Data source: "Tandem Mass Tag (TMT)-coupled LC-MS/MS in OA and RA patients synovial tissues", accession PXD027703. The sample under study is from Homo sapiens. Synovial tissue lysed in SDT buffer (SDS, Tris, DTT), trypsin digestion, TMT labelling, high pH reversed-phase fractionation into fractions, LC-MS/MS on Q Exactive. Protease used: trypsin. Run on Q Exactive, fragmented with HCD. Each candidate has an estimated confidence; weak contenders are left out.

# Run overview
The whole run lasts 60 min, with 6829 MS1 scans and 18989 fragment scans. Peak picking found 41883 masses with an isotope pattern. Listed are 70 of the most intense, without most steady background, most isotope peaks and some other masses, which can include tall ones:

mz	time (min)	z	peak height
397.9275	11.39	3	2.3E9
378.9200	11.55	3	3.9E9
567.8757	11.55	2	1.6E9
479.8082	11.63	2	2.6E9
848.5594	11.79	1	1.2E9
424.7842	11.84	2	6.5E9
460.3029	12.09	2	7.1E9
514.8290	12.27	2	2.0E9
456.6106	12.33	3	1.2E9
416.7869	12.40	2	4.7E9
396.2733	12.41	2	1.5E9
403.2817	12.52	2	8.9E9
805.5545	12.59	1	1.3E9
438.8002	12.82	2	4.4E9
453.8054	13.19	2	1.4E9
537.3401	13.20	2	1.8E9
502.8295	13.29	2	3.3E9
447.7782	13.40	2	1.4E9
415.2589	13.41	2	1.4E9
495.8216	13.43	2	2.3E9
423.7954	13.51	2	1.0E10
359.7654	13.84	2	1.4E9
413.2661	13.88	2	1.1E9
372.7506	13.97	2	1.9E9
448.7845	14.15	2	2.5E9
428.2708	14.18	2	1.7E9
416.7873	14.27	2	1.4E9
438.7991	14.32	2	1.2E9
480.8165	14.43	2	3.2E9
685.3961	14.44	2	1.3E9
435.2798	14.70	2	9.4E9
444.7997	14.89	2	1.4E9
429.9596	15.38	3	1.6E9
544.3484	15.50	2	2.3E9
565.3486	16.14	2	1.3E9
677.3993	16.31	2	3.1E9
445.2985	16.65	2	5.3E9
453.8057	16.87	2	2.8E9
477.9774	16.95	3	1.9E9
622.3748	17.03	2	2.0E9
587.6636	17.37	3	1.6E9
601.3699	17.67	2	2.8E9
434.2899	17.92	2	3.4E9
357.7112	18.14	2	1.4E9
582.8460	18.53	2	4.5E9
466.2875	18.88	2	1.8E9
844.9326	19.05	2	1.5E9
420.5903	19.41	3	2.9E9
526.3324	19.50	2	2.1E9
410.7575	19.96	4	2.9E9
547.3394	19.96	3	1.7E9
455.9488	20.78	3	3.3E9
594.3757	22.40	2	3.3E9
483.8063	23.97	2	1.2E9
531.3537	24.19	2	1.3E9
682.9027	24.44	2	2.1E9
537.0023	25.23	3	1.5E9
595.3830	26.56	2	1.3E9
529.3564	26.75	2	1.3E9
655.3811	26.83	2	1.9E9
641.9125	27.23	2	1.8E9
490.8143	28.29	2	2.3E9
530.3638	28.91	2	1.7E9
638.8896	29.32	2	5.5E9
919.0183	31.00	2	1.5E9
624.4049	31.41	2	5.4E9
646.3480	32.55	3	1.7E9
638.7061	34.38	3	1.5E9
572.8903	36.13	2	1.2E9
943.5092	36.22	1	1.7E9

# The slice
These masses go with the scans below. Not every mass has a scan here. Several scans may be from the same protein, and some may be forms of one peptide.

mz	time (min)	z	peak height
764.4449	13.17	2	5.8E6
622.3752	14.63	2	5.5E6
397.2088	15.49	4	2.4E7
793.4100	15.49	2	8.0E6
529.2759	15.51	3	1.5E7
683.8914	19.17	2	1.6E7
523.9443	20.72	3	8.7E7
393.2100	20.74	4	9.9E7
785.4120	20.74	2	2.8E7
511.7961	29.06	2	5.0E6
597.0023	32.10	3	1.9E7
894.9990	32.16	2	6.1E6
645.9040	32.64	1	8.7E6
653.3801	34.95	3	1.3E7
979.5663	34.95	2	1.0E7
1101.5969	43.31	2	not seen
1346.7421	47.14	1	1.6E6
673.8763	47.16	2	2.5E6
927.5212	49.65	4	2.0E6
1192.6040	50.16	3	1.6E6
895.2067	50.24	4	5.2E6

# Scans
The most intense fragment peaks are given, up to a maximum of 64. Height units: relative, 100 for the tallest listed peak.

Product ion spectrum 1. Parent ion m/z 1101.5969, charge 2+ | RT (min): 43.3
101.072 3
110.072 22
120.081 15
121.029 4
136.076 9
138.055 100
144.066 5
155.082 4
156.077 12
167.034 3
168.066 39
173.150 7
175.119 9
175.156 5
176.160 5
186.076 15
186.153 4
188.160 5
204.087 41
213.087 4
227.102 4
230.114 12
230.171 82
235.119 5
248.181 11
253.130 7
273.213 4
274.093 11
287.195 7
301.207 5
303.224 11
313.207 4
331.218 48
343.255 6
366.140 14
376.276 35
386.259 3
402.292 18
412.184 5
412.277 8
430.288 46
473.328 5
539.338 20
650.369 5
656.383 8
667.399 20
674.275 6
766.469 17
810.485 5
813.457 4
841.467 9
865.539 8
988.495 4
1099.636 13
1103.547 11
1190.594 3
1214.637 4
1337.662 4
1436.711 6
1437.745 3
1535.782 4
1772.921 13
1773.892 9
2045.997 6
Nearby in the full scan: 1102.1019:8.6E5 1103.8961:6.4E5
Marked peaks: y1 +K[+229.1629] (376.276), y2 +Y (539.338), y3 +Q (667.399), y4 +V (766.469), y5 +V (865.539), y7 +SF (1099.636), y13 (1772.921), b1 +[+229.1629]-T (331.218), b2 +V (430.288), b4 +PE (656.383), b6 +GQ (841.467), b8 +FD (1103.547), b9 +S (1190.594), b10 +F (1337.662), b11 +V (1436.711), b12 +V (1535.782), y3-NH3 (650.369), b2-H2O (412.277), a1 (303.224), a2 (402.292), internal PEGQ (412.184), internal PEGQFD (674.275), immonium Q (101.072), immonium F (120.081), immonium Y (136.076), intact tag (230.171)
Suggested sequence: [+229.1629]-TVPEGQFDSFVVQYK[+229.1629]
How sure: near certain
Protein: Tenascin-X (TNXB, P22105)

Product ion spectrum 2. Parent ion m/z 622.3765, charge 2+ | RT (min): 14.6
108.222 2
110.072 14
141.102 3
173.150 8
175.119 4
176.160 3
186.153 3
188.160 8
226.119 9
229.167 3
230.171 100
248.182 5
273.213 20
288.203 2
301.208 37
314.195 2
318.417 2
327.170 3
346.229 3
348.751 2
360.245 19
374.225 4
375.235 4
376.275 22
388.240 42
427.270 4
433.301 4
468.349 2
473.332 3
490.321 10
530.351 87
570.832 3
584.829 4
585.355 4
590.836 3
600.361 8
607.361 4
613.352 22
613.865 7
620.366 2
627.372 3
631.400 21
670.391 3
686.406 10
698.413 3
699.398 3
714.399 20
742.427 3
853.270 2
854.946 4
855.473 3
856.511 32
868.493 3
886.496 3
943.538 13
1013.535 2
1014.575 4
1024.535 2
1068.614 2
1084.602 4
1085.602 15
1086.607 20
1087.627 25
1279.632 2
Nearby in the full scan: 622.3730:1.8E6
Marked peaks: y1 +K[+229.1629] (376.275), y2 +G (433.301), y3 +P (530.351), y4 +T (631.400), y6 +PQ (856.511), y7 +S (943.538), b1 +[+229.1629]-A (301.208), b2 +S (388.240), b4 +PQ (613.352), b5 +T (714.399), y5-NH3 (742.427), a1 (273.213), a2 (360.245), a4 (585.355), a5 (686.406), prec-NH3^2+ (613.865), internal PQ (226.119), internal PQT (327.170), intact tag (230.171)
Suggested sequence: [+229.1629]-ASPQTPGK[+229.1629]
How sure: near certain
Protein: Sodium/hydrogen exchanger 9 (SLC9A9, Q8IVB4)

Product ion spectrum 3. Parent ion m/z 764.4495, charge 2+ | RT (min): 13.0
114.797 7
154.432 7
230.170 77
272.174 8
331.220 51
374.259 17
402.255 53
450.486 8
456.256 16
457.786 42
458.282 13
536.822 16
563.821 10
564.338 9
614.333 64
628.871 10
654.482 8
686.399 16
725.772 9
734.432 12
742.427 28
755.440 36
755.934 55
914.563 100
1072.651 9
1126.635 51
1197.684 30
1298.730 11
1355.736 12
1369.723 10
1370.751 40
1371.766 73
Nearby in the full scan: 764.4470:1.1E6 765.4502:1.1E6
Marked peaks: y2 +PR (272.174), y4 +PS (456.256), y6 +TK[+229.1629] (914.563), y6^2+ (457.786), y8 +PD (1126.635), y8^2+ (563.821), y9 +A (1197.684), b1 +[+229.1629]-T (331.220), b2 +A (402.255), b4 +PD (614.333), b6 +TK[+229.1629] (1072.651), b6^2+ (536.822), b8^2+ +PS (628.871), a2 (374.259), prec-H2O^2+ (755.440), prec-NH3^2+ (755.934), intact tag (230.170)
Suggested sequence: [+229.1629]-TAPDTK[+229.1629]PSPR
How sure: near certain
Protein: Tenascin-X (TNXB, P22105)

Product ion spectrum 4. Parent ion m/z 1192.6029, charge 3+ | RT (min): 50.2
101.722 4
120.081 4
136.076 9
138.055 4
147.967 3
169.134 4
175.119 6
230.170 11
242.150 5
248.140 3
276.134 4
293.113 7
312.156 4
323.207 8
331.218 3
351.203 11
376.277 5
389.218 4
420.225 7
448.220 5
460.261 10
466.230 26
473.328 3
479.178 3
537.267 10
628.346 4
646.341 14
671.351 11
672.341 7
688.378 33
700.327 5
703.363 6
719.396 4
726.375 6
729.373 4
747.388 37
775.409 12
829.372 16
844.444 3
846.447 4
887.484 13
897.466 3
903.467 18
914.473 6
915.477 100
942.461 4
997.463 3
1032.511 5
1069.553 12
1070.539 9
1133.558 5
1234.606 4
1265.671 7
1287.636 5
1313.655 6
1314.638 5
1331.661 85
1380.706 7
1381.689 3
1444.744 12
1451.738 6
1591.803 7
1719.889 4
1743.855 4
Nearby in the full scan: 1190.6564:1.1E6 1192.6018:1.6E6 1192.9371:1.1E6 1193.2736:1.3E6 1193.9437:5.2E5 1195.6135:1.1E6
Marked peaks: y1 +R (175.119), y6 (688.378), y7 +S (775.409), y8 +A (846.447), y9 +G (903.467), y10 +E (1032.511), y11 +T (1133.558), y12 +T (1234.606), y13 +P (1331.661), y14 +I (1444.744), y15 +F (1591.803), b1 +[+229.1629]-T (331.218), b2 +E (460.261), b3 +W (646.341), b4 +T (747.388), b5 +P (844.444), b6 +A (915.477), b8 +PG (1069.553), b10 +PV (1265.671), b11 +D (1380.706), b12 +A (1451.738), b14 +YE (1743.855), y6-NH3 (671.351), y13-H2O (1313.655), y13-NH3 (1314.638), b4-H2O (729.373), b6-H2O (897.466), a4 (719.396), a6 (887.484), internal IQ (242.150), internal QF-CO (248.140), internal QF (276.134), internal YE (293.113), internal PVD (312.156), internal PGPV (351.203), internal IQF (389.218), internal PAPGP (420.225), internal PGPVD (466.230), internal DAYE (479.178), internal PGPVDA (537.267), immonium F (120.081), immonium Y (136.076), intact tag (230.170)
Suggested sequence: [+229.1629]-TEWTPAPGPVDAYEIQFIPTTEGASPPFTAR
How sure: near certain
Protein: Tenascin-X (TNXB, P22105)

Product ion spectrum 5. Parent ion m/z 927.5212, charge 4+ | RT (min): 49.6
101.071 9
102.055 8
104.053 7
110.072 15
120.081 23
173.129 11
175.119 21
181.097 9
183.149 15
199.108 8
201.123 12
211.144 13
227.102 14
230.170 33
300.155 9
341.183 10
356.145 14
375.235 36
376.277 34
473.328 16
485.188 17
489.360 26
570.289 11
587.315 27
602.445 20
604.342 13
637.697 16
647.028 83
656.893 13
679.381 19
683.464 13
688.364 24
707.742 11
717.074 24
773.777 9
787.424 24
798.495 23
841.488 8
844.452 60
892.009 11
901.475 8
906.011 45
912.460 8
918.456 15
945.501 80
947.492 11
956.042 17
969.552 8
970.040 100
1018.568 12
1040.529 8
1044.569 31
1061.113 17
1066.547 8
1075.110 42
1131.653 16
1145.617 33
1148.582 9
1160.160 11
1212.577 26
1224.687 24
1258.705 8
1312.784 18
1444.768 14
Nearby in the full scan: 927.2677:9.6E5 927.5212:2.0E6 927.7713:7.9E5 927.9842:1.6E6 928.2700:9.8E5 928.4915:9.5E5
Marked peaks: y1 +R (175.119), y3 +SL (375.235), y5 +PD (587.315), y6 +T (688.364), y8 +GV (844.452), y9 +T (945.501), y10 +V (1044.569), y11 +T (1145.617), y12 +L (1258.705), y14 +GE (1444.768), b10^2+ (841.488), b11^2+ +E (906.011), b11^3+ (604.342), b12^2+ +Q (970.040), b12^3+ (647.028), b13^2+ +P (1018.568), b13^3+ (679.381), b14^2+ +L (1075.110), b14^3+ (717.074), b15^2+ +L (1131.653), b16^2+ +G (1160.160), b16^3+ (773.777), b17^2+ +E (1224.687), y5-NH3 (570.289), internal TV-CO (173.129), internal TP-H2O (181.097), internal PL-CO (183.149), internal TP (199.108), internal TV (201.123), internal PL (211.144), internal EP (227.102), internal LGE (300.155), internal EEP (356.145), immonium Q (101.071), immonium E (102.055), immonium F (120.081), intact tag (230.170)
Suggested sequence: [+229.1629]-K[+229.1629]EEPPRPEFLEQPLLGELTVTGVTPDSLR isolated at M+1
How sure: near certain
Protein: Tenascin-X (TNXB, P22105)

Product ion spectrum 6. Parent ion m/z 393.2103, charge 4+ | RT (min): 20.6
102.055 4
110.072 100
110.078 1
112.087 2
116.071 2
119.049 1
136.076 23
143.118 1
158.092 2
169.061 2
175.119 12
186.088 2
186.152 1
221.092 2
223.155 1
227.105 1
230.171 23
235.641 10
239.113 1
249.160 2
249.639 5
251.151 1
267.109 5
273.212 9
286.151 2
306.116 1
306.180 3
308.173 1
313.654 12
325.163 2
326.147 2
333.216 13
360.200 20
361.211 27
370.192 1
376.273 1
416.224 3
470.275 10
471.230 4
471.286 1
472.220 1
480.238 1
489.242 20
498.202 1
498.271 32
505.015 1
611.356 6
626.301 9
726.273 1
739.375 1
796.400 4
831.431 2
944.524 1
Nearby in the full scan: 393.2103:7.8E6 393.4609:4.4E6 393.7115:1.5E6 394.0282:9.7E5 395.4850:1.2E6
Marked peaks: y1 +R (175.119), y3 +GQ (360.200), y4 +E (489.242), y5 +H (626.301), y5^2+ (313.654), y6^2+ +L (370.192), y7 +G (796.400), y8^2+ +Y (480.238), b1 +[+229.1629]-M (361.211), b2 +H (498.271), b2^2+ (249.639), b3 +L (611.356), b3^2+ (306.180), b5 +YG (831.431), b5^2+ (416.224), b6 +L (944.524), y1-NH3 (158.092), y2-NH3 (286.151), y4-H2O (471.230), y4-NH3 (472.220), a1 (333.216), a2 (470.275), internal GQ (186.088), internal YG (221.092), internal HL-CO (223.155), internal HE-CO (239.113), internal HL (251.151), internal HE (267.109), internal GLH (308.173), immonium E (102.055), immonium H (110.072), immonium R-NH3 (112.087), immonium Y (136.076), intact tag (230.171)
Suggested sequence: [+229.1629]-MHLYGLHEGQR
How sure: near certain
Protein: Tenascin-X (TNXB, P22105)

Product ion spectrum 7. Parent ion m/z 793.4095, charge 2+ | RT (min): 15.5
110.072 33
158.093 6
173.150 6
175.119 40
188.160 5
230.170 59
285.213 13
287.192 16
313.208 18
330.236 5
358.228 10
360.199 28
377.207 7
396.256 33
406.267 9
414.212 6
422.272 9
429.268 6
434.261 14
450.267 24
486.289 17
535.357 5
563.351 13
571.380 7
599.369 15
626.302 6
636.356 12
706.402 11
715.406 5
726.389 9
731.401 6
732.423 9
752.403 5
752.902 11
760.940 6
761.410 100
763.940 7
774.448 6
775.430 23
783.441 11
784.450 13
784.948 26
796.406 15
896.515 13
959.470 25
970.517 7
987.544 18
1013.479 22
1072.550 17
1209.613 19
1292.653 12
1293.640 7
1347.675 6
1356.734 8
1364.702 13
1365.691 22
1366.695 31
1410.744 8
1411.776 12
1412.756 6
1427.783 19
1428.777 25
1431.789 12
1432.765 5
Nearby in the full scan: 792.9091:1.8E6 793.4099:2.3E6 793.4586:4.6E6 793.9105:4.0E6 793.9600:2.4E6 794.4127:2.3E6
Compared with scan 6, this peptide measures about 15.99 Da heavier. Shared peaks include that scan's y1, y3, y5 and y7. Moved by the same mass: that scan's b1 to 377.207.
Marked peaks: y1 +R (175.119), y3 +GQ (360.199), y5 +HE (626.302), y7 +GL (796.406), y8 +Y (959.470), y9 +L (1072.550), y10 +H (1209.613), b1 +[+229.1629]-M[+15.9949] (377.207), y1-NH3 (158.093), b2-CH4SO (450.267), b3-CH4SO (563.351), b6-CH4SO (896.515), prec-CH4SO^2+ (761.410), immonium H (110.072), intact tag (230.170)
Suggested sequence: [+229.1629]-M[+15.9949]HLYGLHEGQR
How sure: near certain
Protein: Tenascin-X (TNXB, P22105)

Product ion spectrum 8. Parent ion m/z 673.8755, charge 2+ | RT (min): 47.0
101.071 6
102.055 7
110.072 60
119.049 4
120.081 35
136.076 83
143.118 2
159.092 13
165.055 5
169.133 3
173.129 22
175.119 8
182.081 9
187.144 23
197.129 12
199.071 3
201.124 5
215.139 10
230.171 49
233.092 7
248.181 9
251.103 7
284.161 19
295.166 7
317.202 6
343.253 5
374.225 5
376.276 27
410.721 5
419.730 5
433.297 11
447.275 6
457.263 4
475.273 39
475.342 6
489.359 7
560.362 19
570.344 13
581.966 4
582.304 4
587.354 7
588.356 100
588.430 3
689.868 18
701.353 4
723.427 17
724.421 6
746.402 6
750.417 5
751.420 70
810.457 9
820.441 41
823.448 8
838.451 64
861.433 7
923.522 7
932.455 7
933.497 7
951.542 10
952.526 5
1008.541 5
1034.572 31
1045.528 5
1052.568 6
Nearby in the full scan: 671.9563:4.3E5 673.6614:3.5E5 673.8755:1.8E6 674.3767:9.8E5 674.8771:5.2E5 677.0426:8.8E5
Marked peaks: y1 +Y (182.081), y2 +L (295.166), b1 +[+229.1629]-S (317.202), b2 +G (374.225), b3 +T (475.273), b4 +L (588.356), b5 +Y (751.420), b6 +S (838.451), b7 +L (951.542), b3-H2O (457.263), b4-H2O (570.344), b6-H2O (820.441), b8-H2O (1034.572), a3 (447.275), a4 (560.362), a5 (723.427), a6 (810.457), internal SL-CO (173.129), internal TL-CO (187.144), internal TL-H2O (197.129), internal SL (201.124), internal TL (215.139), internal YS-H2O (233.092), internal YS (251.103), immonium Y (136.076), intact tag (230.171)
Suggested sequence: [+229.1629]-SGTLYSLTLY
How sure: near certain
Protein: Tenascin-X (TNXB, P22105) (or a close relative)

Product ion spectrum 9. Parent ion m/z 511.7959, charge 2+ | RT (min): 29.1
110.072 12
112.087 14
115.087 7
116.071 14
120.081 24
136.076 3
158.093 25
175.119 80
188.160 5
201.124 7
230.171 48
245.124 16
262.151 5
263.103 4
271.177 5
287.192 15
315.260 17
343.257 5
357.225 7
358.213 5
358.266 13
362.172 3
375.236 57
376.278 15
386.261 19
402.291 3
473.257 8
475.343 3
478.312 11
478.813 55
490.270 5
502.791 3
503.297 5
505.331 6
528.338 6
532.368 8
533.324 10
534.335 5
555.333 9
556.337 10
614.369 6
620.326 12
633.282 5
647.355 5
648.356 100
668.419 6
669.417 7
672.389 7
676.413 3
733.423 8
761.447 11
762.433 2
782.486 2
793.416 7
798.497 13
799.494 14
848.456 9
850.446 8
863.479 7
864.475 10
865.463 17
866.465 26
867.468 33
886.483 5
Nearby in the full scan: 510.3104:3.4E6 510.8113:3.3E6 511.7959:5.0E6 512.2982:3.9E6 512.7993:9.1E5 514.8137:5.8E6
Marked peaks: y1 +R (175.119), y2 +S (262.151), y3 +L (375.236), b1 +[+229.1629]-G (287.192), b2 +V (386.261), b3 +F (533.324), b4 +D (648.356), b5 +L (761.447), y1-NH3 (158.093), y2-NH3 (245.124), y3-H2O (357.225), y3-NH3 (358.213), a2 (358.266), a3 (505.331), prec-H2O^2+ (502.791), internal LS (201.124), internal FD (263.103), internal VFD (362.172), immonium R-NH3 (112.087), immonium F (120.081), intact tag (230.171)
Suggested sequence: [+229.1629]-GVFDLSR
How sure: near certain
Protein: Tenascin-X (TNXB, P22105)

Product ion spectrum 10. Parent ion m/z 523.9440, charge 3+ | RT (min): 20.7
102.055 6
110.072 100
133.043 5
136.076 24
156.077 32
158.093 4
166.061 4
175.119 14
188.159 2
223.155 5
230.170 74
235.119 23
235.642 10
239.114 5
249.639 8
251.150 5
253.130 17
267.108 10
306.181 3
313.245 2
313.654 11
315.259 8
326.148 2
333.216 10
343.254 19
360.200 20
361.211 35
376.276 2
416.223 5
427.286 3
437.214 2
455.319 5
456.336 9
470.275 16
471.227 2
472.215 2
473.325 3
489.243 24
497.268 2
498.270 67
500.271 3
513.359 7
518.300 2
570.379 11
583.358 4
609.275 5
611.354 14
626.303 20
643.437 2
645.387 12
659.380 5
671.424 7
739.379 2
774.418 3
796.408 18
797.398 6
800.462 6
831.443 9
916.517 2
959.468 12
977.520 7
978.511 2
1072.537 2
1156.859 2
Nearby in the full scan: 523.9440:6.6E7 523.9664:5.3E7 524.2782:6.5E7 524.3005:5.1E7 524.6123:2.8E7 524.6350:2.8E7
Same neutral mass as scan 6, in a different charge state and at about the same time. The peaks in common include scan 6's b5, b5^2+, y1, y3, y4, y5, y5^2+ and y7.
Marked peaks: y1 +R (175.119), y3 +GQ (360.200), y4 +E (489.243), y5 +H (626.303), y5^2+ (313.654), y6 +L (739.379), y7 +G (796.408), y8 +Y (959.468), b1 +[+229.1629]-M (361.211), b2 +H (498.270), b2^2+ (249.639), b3 +L (611.354), b3^2+ (306.181), b4 +Y (774.418), b5 +G (831.443), b5^2+ (416.223), y1-NH3 (158.093), y4-H2O (471.227), y4-NH3 (472.215), y5-NH3 (609.275), a1 (333.216), a2 (470.275), a3 (583.358), internal HL-CO (223.155), internal HE-CO (239.114), internal HL (251.150), internal HE (267.108), internal GLHE (437.214), immonium E (102.055), immonium H (110.072), immonium Y (136.076), intact tag (230.170)
Suggested sequence: [+229.1629]-MHLYGLHEGQR
How sure: near certain
Protein: Tenascin-X (TNXB, P22105)

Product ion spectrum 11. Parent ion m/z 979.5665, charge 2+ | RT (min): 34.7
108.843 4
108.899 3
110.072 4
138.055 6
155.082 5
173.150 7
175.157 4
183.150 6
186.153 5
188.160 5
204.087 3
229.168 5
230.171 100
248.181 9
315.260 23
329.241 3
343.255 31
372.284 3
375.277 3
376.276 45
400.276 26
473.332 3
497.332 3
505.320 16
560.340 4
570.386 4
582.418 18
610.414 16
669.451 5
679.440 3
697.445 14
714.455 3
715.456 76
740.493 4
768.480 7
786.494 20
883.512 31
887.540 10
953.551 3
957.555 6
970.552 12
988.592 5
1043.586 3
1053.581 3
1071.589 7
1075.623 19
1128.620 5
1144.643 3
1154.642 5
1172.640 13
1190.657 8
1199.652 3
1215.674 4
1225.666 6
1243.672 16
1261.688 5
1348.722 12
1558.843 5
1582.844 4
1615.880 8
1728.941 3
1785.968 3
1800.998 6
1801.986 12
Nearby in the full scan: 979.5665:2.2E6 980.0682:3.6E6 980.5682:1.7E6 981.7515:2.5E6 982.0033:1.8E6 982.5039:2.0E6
Marked peaks: y1 +K[+229.1629] (376.276), y2 +E (505.320), y4 +PL (715.456), y5 +A (786.494), y6 +T (887.540), y7 +T (988.592), y8 +S (1075.623), y9 +D (1190.657), y10 +A (1261.688), y11 +S (1348.722), y13 +PI (1558.843), y14 +G (1615.880), b1 +[+229.1629]-L (343.255), b2 +G (400.276), b3 +P (497.332), b4 +I (610.414), b5 +S (697.445), b6 +A (768.480), b7 +D (883.512), b8 +S (970.552), b9 +T (1071.589), b10 +T (1172.640), b11 +A (1243.672), b14 +PLE (1582.844), b5-H2O (679.440), b9-H2O (1053.581), b11-H2O (1225.666), a1 (315.260), a2 (372.284), a4 (582.418), a5 (669.451), a6 (740.493), a10 (1144.643), a11 (1215.674), internal GP (155.082), intact tag (230.171)
Suggested sequence: [+229.1629]-LGPISADSTTAPLEK[+229.1629]
How sure: near certain
Protein: Tenascin-X (TNXB, P22105)

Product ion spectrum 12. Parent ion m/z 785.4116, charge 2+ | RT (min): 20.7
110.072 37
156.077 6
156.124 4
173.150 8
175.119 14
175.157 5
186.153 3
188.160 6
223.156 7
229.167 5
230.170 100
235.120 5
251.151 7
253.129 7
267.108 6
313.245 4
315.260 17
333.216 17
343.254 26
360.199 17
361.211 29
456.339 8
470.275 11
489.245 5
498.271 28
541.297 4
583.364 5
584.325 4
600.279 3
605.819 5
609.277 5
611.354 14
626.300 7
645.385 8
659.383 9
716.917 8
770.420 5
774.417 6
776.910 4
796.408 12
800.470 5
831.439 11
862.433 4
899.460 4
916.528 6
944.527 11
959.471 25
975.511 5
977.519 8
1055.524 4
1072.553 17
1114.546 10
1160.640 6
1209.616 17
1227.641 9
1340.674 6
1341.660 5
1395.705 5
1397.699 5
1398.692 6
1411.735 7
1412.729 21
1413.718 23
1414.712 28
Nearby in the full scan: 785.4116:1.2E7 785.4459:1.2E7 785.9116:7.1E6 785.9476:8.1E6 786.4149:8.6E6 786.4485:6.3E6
Same neutral mass as scan 10, in a different charge state and at about the same time. The peaks in common include that scan's b4, b5, y1, y3, y4, y5, y7 and y8.
Marked peaks: y1 +R (175.119), y3 +GQ (360.199), y4 +E (489.245), y5 +H (626.300), y7 +GL (796.408), y8 +Y (959.471), y9 +L (1072.553), y10 +H (1209.616), b1 +[+229.1629]-M (361.211), b2 +H (498.271), b3 +L (611.354), b4 +Y (774.417), b5 +G (831.439), b6 +L (944.527), b7^2+ +H (541.297), b8^2+ +E (605.819), b10 +GQ (1395.705), y5-NH3 (609.277), y9-NH3 (1055.524), a1 (333.216), a2 (470.275), a3 (583.364), a6 (916.528), internal HL-CO (223.156), internal HL (251.151), internal HE (267.108), immonium H (110.072), intact tag (230.170)
Suggested sequence: [+229.1629]-MHLYGLHEGQR
How sure: near certain
Protein: Tenascin-X (TNXB, P22105)

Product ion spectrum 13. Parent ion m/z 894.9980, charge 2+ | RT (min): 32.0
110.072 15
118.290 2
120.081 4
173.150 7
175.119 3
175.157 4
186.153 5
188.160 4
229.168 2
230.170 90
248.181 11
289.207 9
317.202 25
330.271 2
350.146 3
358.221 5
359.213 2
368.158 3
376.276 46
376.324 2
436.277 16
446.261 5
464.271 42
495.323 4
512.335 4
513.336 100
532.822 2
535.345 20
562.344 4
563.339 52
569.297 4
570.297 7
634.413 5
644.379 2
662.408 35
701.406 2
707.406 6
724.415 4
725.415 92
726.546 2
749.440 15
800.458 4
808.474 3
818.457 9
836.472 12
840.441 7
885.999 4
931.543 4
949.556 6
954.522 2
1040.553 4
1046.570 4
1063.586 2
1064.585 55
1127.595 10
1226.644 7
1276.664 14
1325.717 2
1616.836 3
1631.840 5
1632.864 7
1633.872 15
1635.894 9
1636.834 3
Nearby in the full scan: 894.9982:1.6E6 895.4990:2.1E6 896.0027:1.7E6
Marked peaks: y1 +K[+229.1629] (376.276), y2 +H (513.336), y4 +PD (725.415), y5 +D (840.441), y7 +SL (1040.553), y8 +S (1127.595), y10 +VV (1325.717), b1 +[+229.1629]-S (317.202), b2 +F (464.271), b3 +V (563.339), b4 +V (662.408), b5 +S (749.440), b6 +S (836.472), b7 +L (949.556), b8 +D (1064.585), b10 +PD (1276.664), y2-H2O (495.323), y4-H2O (707.406), b2-H2O (446.261), b6-H2O (818.457), b7-H2O (931.543), b8-H2O (1046.570), a1 (289.207), a2 (436.277), a3 (535.345), a4 (634.413), a6 (808.474), prec-H2O^2+ (885.999), internal PDH (350.146), immonium H (110.072), immonium F (120.081), intact tag (230.170)
Suggested sequence: [+229.1629]-SFVVSSLDPDHK[+229.1629]
How sure: near certain
Protein: Tenascin-X (TNXB, P22105)

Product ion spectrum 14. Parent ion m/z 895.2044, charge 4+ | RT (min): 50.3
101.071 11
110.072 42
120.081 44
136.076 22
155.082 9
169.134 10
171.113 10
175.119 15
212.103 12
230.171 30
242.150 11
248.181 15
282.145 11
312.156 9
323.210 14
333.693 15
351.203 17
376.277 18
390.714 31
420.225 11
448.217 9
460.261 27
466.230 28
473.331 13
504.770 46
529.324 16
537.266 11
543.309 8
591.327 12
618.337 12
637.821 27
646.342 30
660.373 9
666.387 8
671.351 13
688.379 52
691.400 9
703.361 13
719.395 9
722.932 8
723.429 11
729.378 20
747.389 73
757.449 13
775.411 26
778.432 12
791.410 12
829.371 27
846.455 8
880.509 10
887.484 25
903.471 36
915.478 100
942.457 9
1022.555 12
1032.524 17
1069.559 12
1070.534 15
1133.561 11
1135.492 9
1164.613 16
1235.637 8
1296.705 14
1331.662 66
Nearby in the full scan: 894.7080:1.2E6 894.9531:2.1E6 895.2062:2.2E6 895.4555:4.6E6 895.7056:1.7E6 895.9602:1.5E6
Marked peaks: y1 +R (175.119), y5 (591.327), y6 +P (688.379), y7 +S (775.411), y8 +A (846.455), y9 +G (903.471), y11 +TE (1133.561), y13 +PT (1331.662), b2 +[+229.1629]-TE (460.261), b3 +W (646.342), b4 +T (747.389), b6 +PA (915.478), b8 +PG (1069.559), y6-NH3 (671.351), b4-H2O (729.378), a4 (719.395), a6 (887.484), internal PG (155.082), internal IQ (242.150), internal SPP (282.145), internal PVD (312.156), internal PGPV (351.203), internal PAPGP (420.225), internal PGPVD (466.230), internal PGPVDA (537.266), immonium Q (101.071), immonium F (120.081), immonium Y (136.076), intact tag (230.171)
Suggested sequence: [+229.1629]-TEWTPAPGPVDAYEIQFIPTTEGASPPFTAR isolated at M+2
How sure: very likely
Protein: Tenascin-X (TNXB, P22105)

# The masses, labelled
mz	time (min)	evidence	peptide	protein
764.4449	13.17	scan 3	[+229.1629]-TAPDTK[+229.1629]PSPR	TNXB
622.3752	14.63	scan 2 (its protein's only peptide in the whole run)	[+229.1629]-ASPQTPGK[+229.1629]	SLC9A9 (rests on one peptide)
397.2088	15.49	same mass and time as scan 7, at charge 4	[+229.1629]-M[+15.9949]HLYGLHEGQR	TNXB
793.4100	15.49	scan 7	[+229.1629]-M[+15.9949]HLYGLHEGQR	TNXB
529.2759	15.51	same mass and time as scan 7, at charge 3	[+229.1629]-M[+15.9949]HLYGLHEGQR	TNXB
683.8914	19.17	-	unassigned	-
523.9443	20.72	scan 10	[+229.1629]-MHLYGLHEGQR	TNXB
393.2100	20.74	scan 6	[+229.1629]-MHLYGLHEGQR	TNXB
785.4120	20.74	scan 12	[+229.1629]-MHLYGLHEGQR	TNXB
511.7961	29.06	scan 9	[+229.1629]-GVFDLSR	TNXB
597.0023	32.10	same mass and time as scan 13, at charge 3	[+229.1629]-SFVVSSLDPDHK[+229.1629]	TNXB
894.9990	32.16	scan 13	[+229.1629]-SFVVSSLDPDHK[+229.1629]	TNXB
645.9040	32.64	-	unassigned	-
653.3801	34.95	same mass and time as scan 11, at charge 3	[+229.1629]-LGPISADSTTAPLEK[+229.1629]	TNXB
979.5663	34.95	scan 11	[+229.1629]-LGPISADSTTAPLEK[+229.1629]	TNXB
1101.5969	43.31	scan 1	[+229.1629]-TVPEGQFDSFVVQYK[+229.1629]	TNXB
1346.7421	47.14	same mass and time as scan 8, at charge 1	[+229.1629]-SGTLYSLTLY	TNXB (or a close relative)
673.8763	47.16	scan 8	[+229.1629]-SGTLYSLTLY	TNXB (or a close relative)
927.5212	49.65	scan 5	[+229.1629]-K[+229.1629]EEPPRPEFLEQPLLGELTVTGVTPDSLR isolated at M+1	TNXB
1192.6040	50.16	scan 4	[+229.1629]-TEWTPAPGPVDAYEIQFIPTTEGASPPFTAR	TNXB
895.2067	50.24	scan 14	[+229.1629]-TEWTPAPGPVDAYEIQFIPTTEGASPPFTAR isolated at M+2	TNXB

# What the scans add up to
- Scans 1, 3, 4, 5, 6, 7, 8, 9, 10, 11, 12, 13 and 14: 9 peptides of Tenascin-X (TNXB, P22105). These scans cover residues 147-153, 767-797, 1211-1222, 1250-1278, 1438-1448, 1797-1811, 3348-3357, 3432-3446 and 3725-3734 of its 4244 residues. 1 of the peptides could also come from a close relative.